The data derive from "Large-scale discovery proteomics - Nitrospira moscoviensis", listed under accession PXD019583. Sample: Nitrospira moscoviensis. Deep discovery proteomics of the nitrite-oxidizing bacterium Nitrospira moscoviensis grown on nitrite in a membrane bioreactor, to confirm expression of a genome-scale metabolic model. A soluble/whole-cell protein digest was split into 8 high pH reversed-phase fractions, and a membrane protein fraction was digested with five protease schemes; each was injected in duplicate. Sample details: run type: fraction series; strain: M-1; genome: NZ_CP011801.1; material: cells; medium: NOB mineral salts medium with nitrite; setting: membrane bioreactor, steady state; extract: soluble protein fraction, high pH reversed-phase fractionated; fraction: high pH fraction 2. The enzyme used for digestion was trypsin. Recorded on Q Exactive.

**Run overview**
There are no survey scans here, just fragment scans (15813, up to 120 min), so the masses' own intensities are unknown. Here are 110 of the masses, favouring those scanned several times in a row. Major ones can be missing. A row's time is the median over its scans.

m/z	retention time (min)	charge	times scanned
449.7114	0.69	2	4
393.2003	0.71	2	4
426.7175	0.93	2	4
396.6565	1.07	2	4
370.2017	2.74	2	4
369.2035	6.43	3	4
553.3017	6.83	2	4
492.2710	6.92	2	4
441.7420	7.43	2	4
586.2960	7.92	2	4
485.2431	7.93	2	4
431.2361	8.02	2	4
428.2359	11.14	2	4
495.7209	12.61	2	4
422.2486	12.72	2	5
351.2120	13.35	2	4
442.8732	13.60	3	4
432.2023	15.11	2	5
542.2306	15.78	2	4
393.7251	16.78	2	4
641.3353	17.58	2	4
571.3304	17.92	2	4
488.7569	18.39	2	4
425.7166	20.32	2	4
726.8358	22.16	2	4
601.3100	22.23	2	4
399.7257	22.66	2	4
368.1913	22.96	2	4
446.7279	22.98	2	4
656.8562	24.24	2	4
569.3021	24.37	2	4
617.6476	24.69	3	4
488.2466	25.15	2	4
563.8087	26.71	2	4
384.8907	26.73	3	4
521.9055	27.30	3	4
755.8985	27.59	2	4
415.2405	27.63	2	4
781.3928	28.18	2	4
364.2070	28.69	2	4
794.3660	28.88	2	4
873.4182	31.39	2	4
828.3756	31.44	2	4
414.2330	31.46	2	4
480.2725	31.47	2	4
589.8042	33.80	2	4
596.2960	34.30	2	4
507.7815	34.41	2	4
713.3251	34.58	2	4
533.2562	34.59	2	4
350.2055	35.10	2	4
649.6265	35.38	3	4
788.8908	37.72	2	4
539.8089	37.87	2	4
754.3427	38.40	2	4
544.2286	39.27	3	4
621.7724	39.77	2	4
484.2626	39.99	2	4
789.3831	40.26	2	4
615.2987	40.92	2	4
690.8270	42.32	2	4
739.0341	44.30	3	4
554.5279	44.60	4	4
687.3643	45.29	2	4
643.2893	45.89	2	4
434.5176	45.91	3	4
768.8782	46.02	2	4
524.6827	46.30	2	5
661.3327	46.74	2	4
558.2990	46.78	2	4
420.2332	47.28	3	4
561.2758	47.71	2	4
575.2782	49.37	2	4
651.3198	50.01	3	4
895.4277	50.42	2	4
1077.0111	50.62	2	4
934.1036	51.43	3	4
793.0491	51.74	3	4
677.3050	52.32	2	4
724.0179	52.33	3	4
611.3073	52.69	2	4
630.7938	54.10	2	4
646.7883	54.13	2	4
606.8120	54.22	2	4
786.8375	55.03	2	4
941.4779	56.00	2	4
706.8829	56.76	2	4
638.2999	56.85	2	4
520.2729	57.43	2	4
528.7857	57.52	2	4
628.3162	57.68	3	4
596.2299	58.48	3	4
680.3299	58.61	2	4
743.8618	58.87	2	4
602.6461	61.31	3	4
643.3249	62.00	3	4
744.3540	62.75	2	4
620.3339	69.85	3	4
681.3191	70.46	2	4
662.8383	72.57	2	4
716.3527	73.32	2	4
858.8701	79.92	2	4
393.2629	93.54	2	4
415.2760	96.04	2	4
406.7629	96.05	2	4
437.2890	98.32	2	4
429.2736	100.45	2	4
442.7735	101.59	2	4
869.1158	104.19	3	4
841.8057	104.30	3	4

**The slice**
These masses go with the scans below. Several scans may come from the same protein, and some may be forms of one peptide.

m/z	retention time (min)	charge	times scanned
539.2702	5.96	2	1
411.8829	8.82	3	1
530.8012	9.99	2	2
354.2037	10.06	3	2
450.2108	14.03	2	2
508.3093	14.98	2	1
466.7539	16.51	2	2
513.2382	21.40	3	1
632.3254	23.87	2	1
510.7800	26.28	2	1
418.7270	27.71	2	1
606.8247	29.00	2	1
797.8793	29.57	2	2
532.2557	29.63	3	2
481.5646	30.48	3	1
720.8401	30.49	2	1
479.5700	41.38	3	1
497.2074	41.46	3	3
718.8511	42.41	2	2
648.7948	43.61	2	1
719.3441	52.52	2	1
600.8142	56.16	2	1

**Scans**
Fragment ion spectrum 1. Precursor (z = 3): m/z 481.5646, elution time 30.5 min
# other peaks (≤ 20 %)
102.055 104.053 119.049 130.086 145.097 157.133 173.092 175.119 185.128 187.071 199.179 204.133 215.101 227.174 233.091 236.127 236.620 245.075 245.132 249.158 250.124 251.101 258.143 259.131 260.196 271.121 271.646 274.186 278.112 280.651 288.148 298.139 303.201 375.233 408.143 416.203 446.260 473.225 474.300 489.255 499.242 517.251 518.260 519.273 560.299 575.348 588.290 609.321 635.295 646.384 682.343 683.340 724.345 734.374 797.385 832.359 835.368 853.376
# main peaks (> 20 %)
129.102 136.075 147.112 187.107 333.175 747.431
Explained peaks: 147.112 is y1 +K, 333.175 is y3 +GE, 446.260 is y4 +L, 609.321 is y5 +Y, 724.345 is y6 +D, 288.148 is b2 +MR, 416.203 is b3 +Q, 517.251 is b4 +T, 259.131 is b4 2+, 588.290 is b5 +A, 832.359 is b7 +ED, 129.102 is y1-H2O, 130.086 is y1-NH3, 258.143 is y2-H2O, 271.121 is b2-NH3, 499.242 is b4-H2O, 250.124 is b4-H2O 2+, 489.255 is a4, 560.299 is a5, 145.097 is int TA-CO, 173.092 is int TA, 187.071 is int GE, 245.075 is int ED, 102.055 is immonium E, 104.053 is immonium M, 136.075 is immonium Y
Possible sequences:
- MRQTAEDYLGEK at M+2 - 0.99

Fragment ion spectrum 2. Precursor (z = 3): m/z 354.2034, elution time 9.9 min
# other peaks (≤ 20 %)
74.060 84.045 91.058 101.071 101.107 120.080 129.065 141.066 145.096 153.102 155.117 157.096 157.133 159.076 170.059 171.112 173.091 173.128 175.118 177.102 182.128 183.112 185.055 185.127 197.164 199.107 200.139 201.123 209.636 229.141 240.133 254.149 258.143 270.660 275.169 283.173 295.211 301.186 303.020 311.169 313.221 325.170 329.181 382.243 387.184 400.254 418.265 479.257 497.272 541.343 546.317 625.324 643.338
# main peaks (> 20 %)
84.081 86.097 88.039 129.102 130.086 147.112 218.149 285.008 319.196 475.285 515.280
Explained peaks: 147.112 is y1 +K, 74.060 is y1 2+, 218.149 is y2 +A, 319.196 is y3 +T, 418.265 is y4 +V, 209.636 is y4 2+, 475.285 is y5 +G, 546.317 is y6 +A, 200.139 is b2 +KA, 313.221 is b3 +L, 400.254 is b4 +S, 515.280 is b5 +D, 258.143 is b5 2+, 643.338 is b7 +AG, 129.102 is y1-H2O, 130.086 is y1-NH3, 201.123 is y2-NH3, 301.186 is y3-H2O, 229.141 is y5-H2O 2+, 182.128 is b2-H2O, 183.112 is b2-NH3, 295.211 is b3-H2O, 382.243 is b4-H2O, 497.272 is b5-H2O, 625.324 is b7-H2O, 101.107 is a1, 101.071 is int AG-CO, 129.065 is int AG, 145.096 is int TA-CO, 157.096 is int GV, 157.133 is int AL-CO, 173.091 is int TA, 185.127 is int AL, 329.181 is int AGVT, 387.184 is int ALSD, 84.081 is immonium K-NH3, 86.097 is immonium L/I, 88.039 is immonium D
Possible sequences:
- KALSDAGVTAK - 0.99

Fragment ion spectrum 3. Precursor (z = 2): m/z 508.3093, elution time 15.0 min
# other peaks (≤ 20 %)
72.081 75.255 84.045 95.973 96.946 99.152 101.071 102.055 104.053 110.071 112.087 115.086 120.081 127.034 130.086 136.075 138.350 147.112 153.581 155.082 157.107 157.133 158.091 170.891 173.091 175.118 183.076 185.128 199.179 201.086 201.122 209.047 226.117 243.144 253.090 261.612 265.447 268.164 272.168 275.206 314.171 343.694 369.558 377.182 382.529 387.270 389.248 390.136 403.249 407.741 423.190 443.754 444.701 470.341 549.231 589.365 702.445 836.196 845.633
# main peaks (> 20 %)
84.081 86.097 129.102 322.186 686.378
Explained peaks: 147.112 is y1 +K, 275.206 is y2 +K, 389.248 is y3 +N, 589.365 is y5 +TV, 702.445 is y6 +I, 201.086 is b2 +EA, 314.171 is b3 +L, 129.102 is y1-H2O, 130.086 is y1-NH3, 183.076 is b2-H2O, 102.055 is a1, 173.091 is a2, 72.081 is immonium V, 84.045 is immonium E-H2O, 84.081 is immonium K-NH3, 86.097 is immonium L/I
Possible sequences:
- EALITVNKK - 0.99

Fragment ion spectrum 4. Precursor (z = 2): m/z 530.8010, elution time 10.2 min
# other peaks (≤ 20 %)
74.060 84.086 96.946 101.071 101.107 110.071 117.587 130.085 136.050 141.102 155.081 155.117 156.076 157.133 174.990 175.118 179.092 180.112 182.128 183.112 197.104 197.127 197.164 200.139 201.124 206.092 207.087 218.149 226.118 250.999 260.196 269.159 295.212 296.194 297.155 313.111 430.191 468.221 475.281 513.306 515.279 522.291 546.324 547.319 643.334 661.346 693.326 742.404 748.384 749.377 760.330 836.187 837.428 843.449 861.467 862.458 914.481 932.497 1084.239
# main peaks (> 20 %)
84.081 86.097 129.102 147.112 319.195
Same neutral mass as scan 2, in a different charge state and at about the same time. Recurring here: that scan's b2, b5, b7, y1, y2, y3, y5 and y6.
Explained peaks: 147.112 is y1 +K, 218.149 is y2 +A, 319.195 is y3 +T, 475.281 is y5 +GV, 546.324 is y6 +A, 661.346 is y7 +D, 748.384 is y8 +S, 861.467 is y9 +L, 932.497 is y10 +A, 200.139 is b2 +KA, 515.279 is b5 +LSD, 643.334 is b7 +AG, 742.404 is b8 +V, 843.449 is b9 +T, 914.481 is b10 +A, 129.102 is y1-H2O, 130.085 is y1-NH3, 201.124 is y2-NH3, 182.128 is b2-H2O, 183.112 is b2-NH3, 295.212 is b3-H2O, 296.194 is b3-NH3, 101.107 is a1, 522.291 is parent-NH3 2+, 74.060 is immonium T, 84.081 is immonium K-NH3, 86.097 is immonium L/I
Possible sequences:
- KALSDAGVTAK - 0.99

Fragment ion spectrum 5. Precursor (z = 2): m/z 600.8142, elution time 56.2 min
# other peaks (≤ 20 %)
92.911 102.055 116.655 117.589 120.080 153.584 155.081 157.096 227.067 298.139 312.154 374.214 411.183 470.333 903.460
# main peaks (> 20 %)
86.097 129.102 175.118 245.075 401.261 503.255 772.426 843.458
Explained peaks: 175.118 is y1 +R, 374.214 is y3 +AQ, 503.255 is y4 +E, 772.426 is y7 +GLV, 843.458 is y8 +A, 245.075 is b2 +ED, 227.067 is b2-H2O, 411.183 is b4-H2O, 102.055 is a1, 86.097 is immonium L/I
Possible sequences:
- EDIAGLVEAQR - 0.99

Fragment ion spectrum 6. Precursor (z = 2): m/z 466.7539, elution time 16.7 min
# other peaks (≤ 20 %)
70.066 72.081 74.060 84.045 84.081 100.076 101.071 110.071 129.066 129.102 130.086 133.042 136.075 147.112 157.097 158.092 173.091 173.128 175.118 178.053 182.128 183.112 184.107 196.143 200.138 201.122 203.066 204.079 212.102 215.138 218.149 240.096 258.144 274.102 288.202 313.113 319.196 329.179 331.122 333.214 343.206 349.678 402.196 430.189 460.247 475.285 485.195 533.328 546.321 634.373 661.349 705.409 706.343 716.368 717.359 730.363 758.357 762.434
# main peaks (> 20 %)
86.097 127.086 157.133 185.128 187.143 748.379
Against scan 4, this peptide measures about 128.09 Da lighter. Recurring here: that scan's y1, y2, y3, y5, y6, y7 and y8.
Explained peaks: 147.112 is y1 +K, 218.149 is y2 +A, 319.196 is y3 +T, 475.285 is y5 +GV, 546.321 is y6 +A, 661.349 is y7 +D, 748.379 is y8 +S, 185.128 is b2 +AL, 129.102 is y1-H2O, 130.086 is y1-NH3, 200.138 is y2-H2O, 201.122 is y2-NH3, 730.363 is y8-H2O, 157.133 is a2, 101.071 is int AG-CO, 129.066 is int AG, 157.097 is int GV, 173.091 is int TA, 203.066 is int SD, 258.144 is int GVT, 274.102 is int SDA, 329.179 is int AGVT, 331.122 is int SDAG, 72.081 is immonium V, 74.060 is immonium T, 84.081 is immonium K-NH3, 86.097 is immonium L/I
Possible sequences:
- ALSDAGVTAK - 0.99

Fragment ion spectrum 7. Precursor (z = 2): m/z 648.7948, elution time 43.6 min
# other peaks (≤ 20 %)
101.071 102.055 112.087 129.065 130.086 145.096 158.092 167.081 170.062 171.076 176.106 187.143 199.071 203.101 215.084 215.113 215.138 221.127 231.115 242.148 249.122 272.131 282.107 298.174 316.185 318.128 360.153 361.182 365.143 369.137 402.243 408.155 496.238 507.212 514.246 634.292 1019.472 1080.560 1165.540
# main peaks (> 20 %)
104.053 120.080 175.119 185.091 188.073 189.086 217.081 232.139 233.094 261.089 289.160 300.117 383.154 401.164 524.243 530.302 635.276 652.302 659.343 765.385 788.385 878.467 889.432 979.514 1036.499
Explained peaks: 175.119 is y1 +R, 289.160 is y2 +N, 402.243 is y3 +I, 530.302 is y4 +Q, 659.343 is y5 +E, 788.385 is y6 +E, 889.432 is y7 +T, 1036.499 is y8 +F, 1165.540 is y9 +E, 261.089 is b2 +ME, 408.155 is b3 +F, 158.092 is y1-NH3, 272.131 is y2-NH3, 1019.472 is y8-NH3, 233.094 is a2, 221.127 is int FT-CO, 242.148 is int QI, 249.122 is int FT, 101.071 is immonium Q, 102.055 is immonium E, 104.053 is immonium M, 112.087 is immonium R-NH3, 120.080 is immonium F
Possible sequences:
- MEFTEEQINR - 0.99
Apparently also in the isolation window: TDTTLIQYEGR, 2+, precursor 648.82. Ions: 217.081 is b2, 232.139 is y2, 318.128 is b3, 361.182 is y3, 524.243 is y4, 652.302 is y5, 765.385 is y6, 878.467 is y7, 979.514 is y8, 1080.560 is y9

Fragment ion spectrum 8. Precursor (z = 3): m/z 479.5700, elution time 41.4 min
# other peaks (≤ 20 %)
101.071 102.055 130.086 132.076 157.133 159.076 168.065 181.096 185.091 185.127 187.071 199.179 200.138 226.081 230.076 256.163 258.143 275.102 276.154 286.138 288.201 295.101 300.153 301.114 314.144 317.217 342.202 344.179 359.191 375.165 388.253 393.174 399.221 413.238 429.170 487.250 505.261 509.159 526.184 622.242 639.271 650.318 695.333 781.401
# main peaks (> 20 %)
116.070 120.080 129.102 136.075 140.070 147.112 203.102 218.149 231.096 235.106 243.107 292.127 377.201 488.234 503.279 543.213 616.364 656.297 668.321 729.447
Explained peaks: 147.112 is y1 +K, 276.154 is y2 +E, 377.201 is y3 +T, 505.261 is y4 +Q, 668.321 is y5 +Y, 781.401 is y6 +I, 243.107 is b2 +NQ, 314.144 is b3 +A, 429.170 is b4 +D, 543.213 is b5 +N, 656.297 is b6 +L, 129.102 is y1-H2O, 130.086 is y1-NH3, 258.143 is y2-H2O, 359.191 is y3-H2O, 487.250 is y4-H2O, 488.234 is y4-NH3, 226.081 is b2-NH3, 526.184 is b5-NH3, 639.271 is b6-NH3, 159.076 is int AD-CO, 187.071 is int AD, 203.102 is int TE-CO, 230.076 is int DN, 231.096 is int TE, 292.127 is int YQ, 301.114 is int ADN, 375.165 is int YQT-H2O, 393.174 is int YQT, 101.071 is immonium Q, 102.055 is immonium E, 136.075 is immonium Y
Possible sequences:
- NQADNLIYQTEK - 0.99

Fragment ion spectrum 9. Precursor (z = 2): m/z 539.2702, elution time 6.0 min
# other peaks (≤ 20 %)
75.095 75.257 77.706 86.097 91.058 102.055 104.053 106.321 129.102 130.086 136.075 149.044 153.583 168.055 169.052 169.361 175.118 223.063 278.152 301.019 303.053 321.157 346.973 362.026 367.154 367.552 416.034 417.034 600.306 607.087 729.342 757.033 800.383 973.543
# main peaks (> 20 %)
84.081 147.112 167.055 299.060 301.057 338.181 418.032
Explained peaks: 147.112 is y1 +K, 278.152 is y2 +M, 600.306 is b5, 729.342 is b6 +E, 800.383 is b7 +A, 129.102 is y1-H2O, 130.086 is y1-NH3, 84.081 is immonium K-NH3, 102.055 is immonium E, 104.053 is immonium M
Possible sequences:
- SREVQEAMK - 0.98

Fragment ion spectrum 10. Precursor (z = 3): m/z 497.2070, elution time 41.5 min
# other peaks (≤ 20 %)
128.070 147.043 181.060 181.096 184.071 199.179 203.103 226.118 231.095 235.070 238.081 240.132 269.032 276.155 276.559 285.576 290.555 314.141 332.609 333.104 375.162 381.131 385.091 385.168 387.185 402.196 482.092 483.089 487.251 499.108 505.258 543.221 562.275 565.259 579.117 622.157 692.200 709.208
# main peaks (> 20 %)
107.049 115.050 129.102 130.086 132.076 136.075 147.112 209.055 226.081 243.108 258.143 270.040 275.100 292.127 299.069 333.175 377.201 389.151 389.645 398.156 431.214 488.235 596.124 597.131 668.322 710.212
Relative to scan 8, the neutral mass is about 52.91 Da heavier. Recurring here: scan 8's b2, b3, y1, y2, y3, y4 and y5. Shifted by that mass: that scan's b5 to 596.124, b6 to 709.208.
Explained peaks: 147.112 is y1 +K, 276.155 is y2 +E, 377.201 is y3 +T, 505.258 is y4 +Q, 668.322 is y5 +Y, 243.108 is b2 +NQ, 314.141 is b3 +A, 596.124 is b5 +D[Cation:Fe]N, 709.208 is b6 +L, 129.102 is y1-H2O, 130.086 is y1-NH3, 258.143 is y2-H2O, 487.251 is y4-H2O, 488.235 is y4-NH3, 226.081 is b2-NH3, 136.075 is immonium Y
Possible sequences:
- NQADNLIYQTEK with an iron(III) ion in place of three protons (+52.911 Da) (unlocalised) - 0.90

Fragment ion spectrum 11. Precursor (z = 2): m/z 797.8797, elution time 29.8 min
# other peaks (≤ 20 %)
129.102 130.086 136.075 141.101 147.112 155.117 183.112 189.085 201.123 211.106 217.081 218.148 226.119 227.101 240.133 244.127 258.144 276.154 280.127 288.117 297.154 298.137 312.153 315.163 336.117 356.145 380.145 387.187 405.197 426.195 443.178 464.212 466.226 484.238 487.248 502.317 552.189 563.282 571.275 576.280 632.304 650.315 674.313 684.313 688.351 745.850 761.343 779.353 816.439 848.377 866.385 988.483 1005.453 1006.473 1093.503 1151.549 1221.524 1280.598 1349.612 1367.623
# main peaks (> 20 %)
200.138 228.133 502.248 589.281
Explained peaks: 147.112 is y1 +K, 276.154 is y2 +E, 405.197 is y3 +E, 502.248 is y4 +P, 589.281 is y5 +S, 688.351 is y6 +V, 816.439 is y7 +K, 988.483 is y9 +GD, 1151.549 is y10 +Y, 576.280 is y10 2+, 1280.598 is y11 +E, 1367.623 is y12 +S, 684.313 is y12 2+, 228.133 is b2 +NI, 315.163 is b3 +S, 1006.473 is b9, 1093.503 is b10 +S, 129.102 is y1-H2O, 130.086 is y1-NH3, 258.144 is y2-H2O, 387.187 is y3-H2O, 484.238 is y4-H2O, 571.275 is y5-H2O, 1349.612 is y12-H2O, 211.106 is b2-NH3, 297.154 is b3-H2O, 298.137 is b3-NH3, 426.195 is b4-H2O, 200.138 is a2, 183.112 is int IS-H2O, 189.085 is int SE-CO, 201.123 is int IS, 217.081 is int SE, 227.101 is int PE, 244.127 is int DK, 336.117 is int YGD, 356.145 is int PEE, 380.145 is int SEY, 443.178 is int SPEE, 464.212 is int YGDK, 136.075 is immonium Y
Possible sequences:
- NISEYGDKVSPEEK - 0.99

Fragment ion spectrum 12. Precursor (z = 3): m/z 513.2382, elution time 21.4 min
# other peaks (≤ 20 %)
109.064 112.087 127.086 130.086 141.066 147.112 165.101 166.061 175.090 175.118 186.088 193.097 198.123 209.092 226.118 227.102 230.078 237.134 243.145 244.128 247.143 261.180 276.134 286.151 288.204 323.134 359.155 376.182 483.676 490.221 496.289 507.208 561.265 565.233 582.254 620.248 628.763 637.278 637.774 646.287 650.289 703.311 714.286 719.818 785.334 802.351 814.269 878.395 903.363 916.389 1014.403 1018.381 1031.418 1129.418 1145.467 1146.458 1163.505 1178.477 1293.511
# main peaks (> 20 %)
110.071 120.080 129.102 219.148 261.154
Explained peaks: 147.112 is y1 +K, 261.154 is y2 +N, 376.182 is y3 +D, 490.221 is y4 +N, 1163.505 is y10, 582.254 is y10 2+, 646.287 is y11 2+ +Q, 719.818 is y12 2+ +F, 247.143 is b2 +VF, 561.265 is b5 +QGE, 129.102 is y1-H2O, 130.086 is y1-NH3, 243.145 is y2-H2O, 244.128 is y2-NH3, 359.155 is y3-NH3, 637.278 is y11-H2O 2+, 637.774 is y11-NH3 2+, 219.148 is a2, 186.088 is int QG, 230.078 is int ND, 276.134 is int FQ, 286.151 is int ER, 112.087 is immonium R-NH3, 120.080 is immonium F
Possible sequences:
- VFQGEREMANDNK - 0.99

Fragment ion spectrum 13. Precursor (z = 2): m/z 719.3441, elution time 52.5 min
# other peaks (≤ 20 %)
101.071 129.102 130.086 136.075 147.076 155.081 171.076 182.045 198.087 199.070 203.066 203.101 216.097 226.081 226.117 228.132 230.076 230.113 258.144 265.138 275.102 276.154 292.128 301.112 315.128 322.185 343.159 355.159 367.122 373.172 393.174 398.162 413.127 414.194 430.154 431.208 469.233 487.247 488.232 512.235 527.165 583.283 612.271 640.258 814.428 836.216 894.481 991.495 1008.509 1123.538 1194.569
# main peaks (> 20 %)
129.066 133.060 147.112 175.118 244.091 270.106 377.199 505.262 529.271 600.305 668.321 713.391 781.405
Relative to scan 8, this peptide measures about 0.99 Da heavier. Shared peaks include scan 8's y1, y2, y3, y4, y5 and y6. Shifted by that mass: scan 8's b2 to 244.091, b3 to 315.128, b4 to 430.154.
Explained peaks: 147.112 is y1 +K, 276.154 is y2 +E, 377.199 is y3 +T, 505.262 is y4 +Q, 668.321 is y5 +Y, 781.405 is y6 +I, 894.481 is y7 +L, 244.091 is b2 +N[Deamidated]Q, 315.128 is b3 +A, 430.154 is b4 +D, 129.102 is y1-H2O, 130.086 is y1-NH3, 258.144 is y2-H2O, 487.247 is y4-H2O, 488.232 is y4-NH3, 991.495 is y8-NH3, 226.081 is b2-H2O, 413.127 is b4-NH3, 527.165 is b5-NH3, 640.258 is b6-NH3, 216.097 is a2, 228.132 is int NL, 230.076 is int DN, 230.113 is int QT, 292.128 is int YQ, 301.112 is int ADN, 343.159 is int DNL, 393.174 is int YQT, 414.194 is int ADNL, 101.071 is immonium Q, 136.075 is immonium Y
Possible sequences:
- N[Deamidated]QADNLIYQTEK - 0.65
- NQ[Deamidated]ADNLIYQTEK - 0.30

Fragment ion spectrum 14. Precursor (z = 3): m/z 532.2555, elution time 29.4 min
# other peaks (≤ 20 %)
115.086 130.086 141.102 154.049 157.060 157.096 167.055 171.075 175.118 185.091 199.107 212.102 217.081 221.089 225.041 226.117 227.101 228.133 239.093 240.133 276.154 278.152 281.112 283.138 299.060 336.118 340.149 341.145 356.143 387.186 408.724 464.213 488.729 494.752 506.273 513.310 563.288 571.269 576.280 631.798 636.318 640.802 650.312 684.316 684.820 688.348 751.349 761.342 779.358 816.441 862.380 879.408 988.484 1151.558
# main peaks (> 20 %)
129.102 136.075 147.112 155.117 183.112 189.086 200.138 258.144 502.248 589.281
Same neutral mass as scan 11, in a different charge state and at about the same time. Shared peaks include that scan's y4, y5, y6, y7, y9, y10, y10 2+ and y12 2+.
Explained peaks: 147.112 is y1 +K, 276.154 is y2 +E, 502.248 is y4 +PE, 589.281 is y5 +S, 688.348 is y6 +V, 816.441 is y7 +K, 408.724 is y7 2+, 988.484 is y9 +GD, 494.752 is y9 2+, 1151.558 is y10 +Y, 576.280 is y10 2+, 640.802 is y11 2+ +E, 684.316 is y12 2+ +S, 228.133 is b2 +NI, 129.102 is y1-H2O, 130.086 is y1-NH3, 258.144 is y2-H2O, 387.186 is y3-H2O, 571.269 is y5-H2O, 631.798 is y11-H2O 2+, 200.138 is a2, 157.096 is int SP-CO, 185.091 is int SP, 189.086 is int SE-CO, 199.107 is int PE-CO, 217.081 is int SE, 221.089 is int YG, 227.101 is int PE, 336.118 is int YGD, 356.143 is int PEE, 464.213 is int YGDK, 136.075 is immonium Y, 684.820 is y12 2+ isotope
Possible sequences:
- NISEYGDKVSPEEK - 0.99

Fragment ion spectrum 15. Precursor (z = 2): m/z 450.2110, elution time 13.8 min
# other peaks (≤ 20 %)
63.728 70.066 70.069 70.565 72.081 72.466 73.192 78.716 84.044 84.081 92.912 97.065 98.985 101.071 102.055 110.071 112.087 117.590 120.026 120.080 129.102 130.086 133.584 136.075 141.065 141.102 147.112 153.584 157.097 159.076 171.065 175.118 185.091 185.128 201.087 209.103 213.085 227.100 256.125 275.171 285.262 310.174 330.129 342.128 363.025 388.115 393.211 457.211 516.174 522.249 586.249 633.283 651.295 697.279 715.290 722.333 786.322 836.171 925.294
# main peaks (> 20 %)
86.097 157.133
Explained peaks: 147.112 is y1 +K, 310.174 is y2 +Y, 457.211 is y3 +M[Oxidation], 586.249 is y4 +E, 715.290 is y5 +E, 786.322 is y6 +A, 185.128 is b2 +LA, 129.102 is y1-H2O, 130.086 is y1-NH3, 393.211 is y3-CH4SO, 522.249 is y4-CH4SO, 651.295 is y5-CH4SO, 697.279 is y5-H2O, 722.333 is y6-CH4SO, 157.133 is a2, 201.087 is int AE, 330.129 is int AEE, 84.044 is immonium E-H2O, 84.081 is immonium K-NH3, 86.097 is immonium L/I, 102.055 is immonium E, 136.075 is immonium Y
Possible sequences:
- LAEEM[Oxidation]YK - 0.99

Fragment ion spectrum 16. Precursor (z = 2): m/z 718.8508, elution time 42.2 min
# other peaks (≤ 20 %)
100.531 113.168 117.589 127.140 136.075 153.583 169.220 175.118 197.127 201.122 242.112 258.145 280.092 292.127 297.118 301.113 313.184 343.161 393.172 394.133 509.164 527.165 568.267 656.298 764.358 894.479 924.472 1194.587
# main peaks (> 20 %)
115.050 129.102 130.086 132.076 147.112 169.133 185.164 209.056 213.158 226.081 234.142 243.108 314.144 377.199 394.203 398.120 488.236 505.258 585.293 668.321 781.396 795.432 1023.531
Same neutral mass as scan 8, at another charge. Shared peaks include that scan's b2, b3, b6, y1, y3, y4, y5 and y6.
Explained peaks: 147.112 is y1 +K, 377.199 is y3 +TE, 505.258 is y4 +Q, 668.321 is y5 +Y, 781.396 is y6 +I, 894.479 is y7 +L, 1194.587 is y10 +ADN, 243.108 is b2 +NQ, 314.144 is b3 +A, 656.298 is b6 +DNL, 129.102 is y1-H2O, 130.086 is y1-NH3, 258.145 is y2-H2O, 488.236 is y4-NH3, 226.081 is b2-NH3, 297.118 is b3-NH3, 292.127 is int YQ, 301.113 is int ADN, 343.161 is int DNL, 393.172 is int YQT, 136.075 is immonium Y
Possible sequences:
- NQADNLIYQTEK - 0.99

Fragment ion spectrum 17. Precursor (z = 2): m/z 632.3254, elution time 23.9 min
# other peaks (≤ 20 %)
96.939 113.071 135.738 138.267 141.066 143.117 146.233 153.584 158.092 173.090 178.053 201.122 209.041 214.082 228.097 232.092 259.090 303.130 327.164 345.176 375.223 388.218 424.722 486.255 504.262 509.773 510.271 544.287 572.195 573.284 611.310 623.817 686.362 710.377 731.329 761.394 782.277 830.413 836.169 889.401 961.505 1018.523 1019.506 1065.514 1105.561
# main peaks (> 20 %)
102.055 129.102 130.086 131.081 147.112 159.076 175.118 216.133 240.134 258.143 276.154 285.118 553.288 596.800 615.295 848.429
Explained peaks: 147.112 is y1 +K, 276.154 is y2 +E, 375.223 is y3 +V, 504.262 is y4 +E, 761.394 is y6 +KE, 848.429 is y7 +S, 424.722 is y7 2+, 961.505 is y8 +L, 1018.523 is y9 +G, 509.773 is y9 2+, 1105.561 is y10 +S, 553.288 is y10 2+, 596.800 is y11 2+ +S, 159.076 is b2 +AS, 303.130 is b4 +SG, 129.102 is y1-H2O, 130.086 is y1-NH3, 258.143 is y2-H2O, 486.255 is y4-H2O, 615.295 is y5-H2O, 830.413 is y7-H2O, 544.287 is y10-H2O 2+, 141.066 is b2-H2O, 228.097 is b3-H2O, 285.118 is b4-H2O, 131.081 is a2, 623.817 is parent-NH3 2+, 201.122 is int LS, 214.082 is int SSG-H2O, 216.133 is int SK, 232.092 is int SSG, 259.090 is int EE, 327.164 is int SKE-H2O, 345.176 is int SKE, 102.055 is immonium E, 510.271 is y9 2+ isotope
Possible sequences:
- ASSGLSKEEVEK - 0.99

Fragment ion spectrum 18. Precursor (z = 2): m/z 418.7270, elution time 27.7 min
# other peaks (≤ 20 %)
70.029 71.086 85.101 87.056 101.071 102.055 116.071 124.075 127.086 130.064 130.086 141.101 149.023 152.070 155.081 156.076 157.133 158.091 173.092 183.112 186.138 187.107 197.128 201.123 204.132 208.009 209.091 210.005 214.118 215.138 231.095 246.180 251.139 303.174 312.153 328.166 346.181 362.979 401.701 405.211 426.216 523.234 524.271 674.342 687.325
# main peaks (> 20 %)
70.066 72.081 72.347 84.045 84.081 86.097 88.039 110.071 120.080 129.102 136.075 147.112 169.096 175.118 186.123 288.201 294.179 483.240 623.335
Explained peaks: 147.112 is y1 +K, 294.179 is y2 +F, 524.271 is y4 +TE, 623.335 is y5 +V, 214.118 is b2 +NV, 129.102 is y1-H2O, 130.086 is y1-NH3, 405.211 is y3-H2O, 87.056 is a1, 186.123 is a2, 72.081 is immonium V, 84.045 is immonium E-H2O, 84.081 is immonium K-NH3, 102.055 is immonium E, 120.080 is immonium F
Possible sequences:
- NVVTEFK - 0.98

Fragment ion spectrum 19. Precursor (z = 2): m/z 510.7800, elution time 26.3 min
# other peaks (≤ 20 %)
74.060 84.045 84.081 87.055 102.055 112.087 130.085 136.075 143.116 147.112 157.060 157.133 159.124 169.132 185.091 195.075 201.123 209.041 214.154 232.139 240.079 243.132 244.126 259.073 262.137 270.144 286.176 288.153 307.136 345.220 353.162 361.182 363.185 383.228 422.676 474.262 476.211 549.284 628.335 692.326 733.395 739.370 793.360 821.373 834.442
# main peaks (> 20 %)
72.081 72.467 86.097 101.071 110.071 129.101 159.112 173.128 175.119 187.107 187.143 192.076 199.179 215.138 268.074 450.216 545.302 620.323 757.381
Explained peaks: 147.112 is y1 +K, 262.137 is y2 +D, 363.185 is y3 +T, 450.216 is y4 +S, 549.284 is y5 +V, 620.323 is y6 +A, 733.395 is y7 +L, 834.442 is y8 +T, 187.107 is b2 +SV, 288.153 is b3 +T, 129.101 is y1-H2O, 130.085 is y1-NH3, 244.126 is y2-H2O, 270.144 is b3-H2O, 383.228 is b4-H2O, 159.112 is a2, 286.176 is int TLA, 72.081 is immonium V, 74.060 is immonium T, 84.081 is immonium K-NH3, 86.097 is immonium L/I
Possible sequences:
- SVTLAVSTDK - 0.99
Apparently also in the isolation window: SIEM[Oxidation]AEGLR, 2+, precursor 511.25. Ions: 175.119 is y1, 201.123 is b2, 345.220 is y3, 474.262 is y4, 545.302 is y5, 821.373 is y7

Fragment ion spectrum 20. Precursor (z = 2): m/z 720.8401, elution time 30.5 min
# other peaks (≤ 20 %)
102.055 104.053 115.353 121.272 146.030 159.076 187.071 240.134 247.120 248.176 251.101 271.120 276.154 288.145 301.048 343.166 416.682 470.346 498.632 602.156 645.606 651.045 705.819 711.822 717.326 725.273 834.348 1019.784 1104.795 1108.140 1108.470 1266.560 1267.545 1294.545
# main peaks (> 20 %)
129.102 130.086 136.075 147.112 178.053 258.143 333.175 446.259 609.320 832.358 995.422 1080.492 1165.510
Explained peaks: 147.112 is y1 +K, 276.154 is y2 +E, 333.175 is y3 +G, 446.259 is y4 +L, 609.320 is y5 +Y, 288.145 is b2 +MR, 717.326 is b6, 832.358 is b7 +D, 416.682 is b7 2+, 995.422 is b8 +Y, 129.102 is y1-H2O, 130.086 is y1-NH3, 258.143 is y2-H2O, 271.120 is b2-NH3, 159.076 is int GE-CO, 187.071 is int GE, 102.055 is immonium E, 104.053 is immonium M, 136.075 is immonium Y
Possible sequences:
- MRQTAEDYLGEK - 0.99

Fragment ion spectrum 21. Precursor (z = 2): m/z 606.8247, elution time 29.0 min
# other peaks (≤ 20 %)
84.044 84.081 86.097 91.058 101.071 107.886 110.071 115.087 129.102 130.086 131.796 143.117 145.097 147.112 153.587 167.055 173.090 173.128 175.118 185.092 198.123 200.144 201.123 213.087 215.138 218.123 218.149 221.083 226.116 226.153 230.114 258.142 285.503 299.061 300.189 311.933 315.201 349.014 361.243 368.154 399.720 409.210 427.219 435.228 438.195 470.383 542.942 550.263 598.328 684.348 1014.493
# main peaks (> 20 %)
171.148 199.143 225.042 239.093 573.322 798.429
Explained peaks: 147.112 is y1 +K, 361.243 is y3 +TL, 573.322 is y5 +PD, 798.429 is y7 +PQ, 399.720 is y7 2+, 1014.493 is y9 +TD, 199.143 is b2 +VV, 300.189 is b3 +T, 129.102 is y1-H2O, 130.086 is y1-NH3, 684.348 is y6-NH3, 171.148 is a2, 173.128 is int VT-CO, 185.092 is int DP-CO, 198.123 is int PQ-CO, 201.123 is int VT, 213.087 is int DP, 215.138 is int TL, 226.116 is int PQ, 427.219 is int PDTL, 438.195 is int DPQP, 84.044 is immonium Q-NH3, 84.081 is immonium K-NH3, 86.097 is immonium L/I, 101.071 is immonium Q
Possible sequences:
- VVTDPQPDTLK - 0.99

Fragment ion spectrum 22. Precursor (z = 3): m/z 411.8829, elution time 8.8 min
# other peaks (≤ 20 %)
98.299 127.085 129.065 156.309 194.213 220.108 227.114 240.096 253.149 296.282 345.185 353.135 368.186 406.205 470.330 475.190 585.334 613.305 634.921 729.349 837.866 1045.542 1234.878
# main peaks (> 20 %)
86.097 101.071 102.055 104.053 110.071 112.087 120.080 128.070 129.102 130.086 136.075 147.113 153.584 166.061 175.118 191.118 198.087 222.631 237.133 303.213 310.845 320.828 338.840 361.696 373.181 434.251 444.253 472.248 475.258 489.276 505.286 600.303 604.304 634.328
Relative to scan 9, this peptide measures about 156.10 Da heavier. Recurring here: scan 9's b5 and b6. Shifted by that mass: scan 9's y1 to 303.213 (y2 here), y2 to 434.251 (y3 here).
Explained peaks: 175.118 is y1 +R, 303.213 is y2 +K, 434.251 is y3 +M, 505.286 is y4 +A, 253.149 is y4 2+, 634.328 is y5 +E, 373.181 is b3 +SRE, 472.248 is b4 +V, 600.303 is b5 +Q, 729.349 is b6 +E, 227.114 is b2-NH3, 345.185 is a3, 444.253 is a4, 406.205 is parent-NH3 3+, 101.071 is immonium Q, 102.055 is immonium E, 104.053 is immonium M, 112.087 is immonium R-NH3
Possible sequences:
- SREVQEAMKR - 0.99

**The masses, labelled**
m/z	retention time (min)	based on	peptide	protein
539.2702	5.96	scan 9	SREVQEAMK	dnaK
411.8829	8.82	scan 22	SREVQEAMKR	dnaK
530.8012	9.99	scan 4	KALSDAGVTAK	dnaK
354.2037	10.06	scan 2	KALSDAGVTAK	dnaK
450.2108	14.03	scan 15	LAEEM[Oxidation]YK	dnaK
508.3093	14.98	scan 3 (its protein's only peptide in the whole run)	EALITVNKK	MoaD/ThiS family protein (A0A0K2GBG1) (rests on one peptide)
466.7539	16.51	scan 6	ALSDAGVTAK	dnaK
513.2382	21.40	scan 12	VFQGEREMANDNK	dnaK
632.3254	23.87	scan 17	ASSGLSKEEVEK	dnaK
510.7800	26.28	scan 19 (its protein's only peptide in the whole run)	SVTLAVSTDK	yhbC (rests on one peptide)
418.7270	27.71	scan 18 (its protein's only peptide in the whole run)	NVVTEFK	Glycosyltransferase 2-like domain-containing protein (A0A0K2GG16) (rests on one peptide)
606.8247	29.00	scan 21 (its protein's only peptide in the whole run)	VVTDPQPDTLK	corA (rests on one peptide)
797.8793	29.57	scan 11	NISEYGDKVSPEEK	dnaK
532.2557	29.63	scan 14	NISEYGDKVSPEEK	dnaK
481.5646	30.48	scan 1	MRQTAEDYLGEK at M+2	dnaK
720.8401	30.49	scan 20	MRQTAEDYLGEK	dnaK
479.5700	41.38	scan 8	NQADNLIYQTEK	dnaK
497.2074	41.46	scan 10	NQADNLIYQTEK with an iron(III) ion in place of three protons (+52.911 Da) (unlocalised)	dnaK
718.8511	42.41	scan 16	NQADNLIYQTEK	dnaK
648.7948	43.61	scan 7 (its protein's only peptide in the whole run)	MEFTEEQINR	thiF (rests on one peptide)
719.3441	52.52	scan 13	N[Deamidated]QADNLIYQTEK (site uncertain)	dnaK
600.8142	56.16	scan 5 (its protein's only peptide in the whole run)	EDIAGLVEAQR	Putative Phosphoribosyltransferase (A0A0K2GHH7) (rests on one peptide)

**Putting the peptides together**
- Scans 1, 2, 4, 6, 8, 9, 10, 11, 12, 13, 14, 15, 16, 17, 20 and 22: 10 peptides of Chaperone protein DnaK (dnaK, A0A0K2GDF1). These scans cover residues 79-88, 123-134, 317-327, 435-447, 498-509, 532-557 and 593-599 of its 639 residues.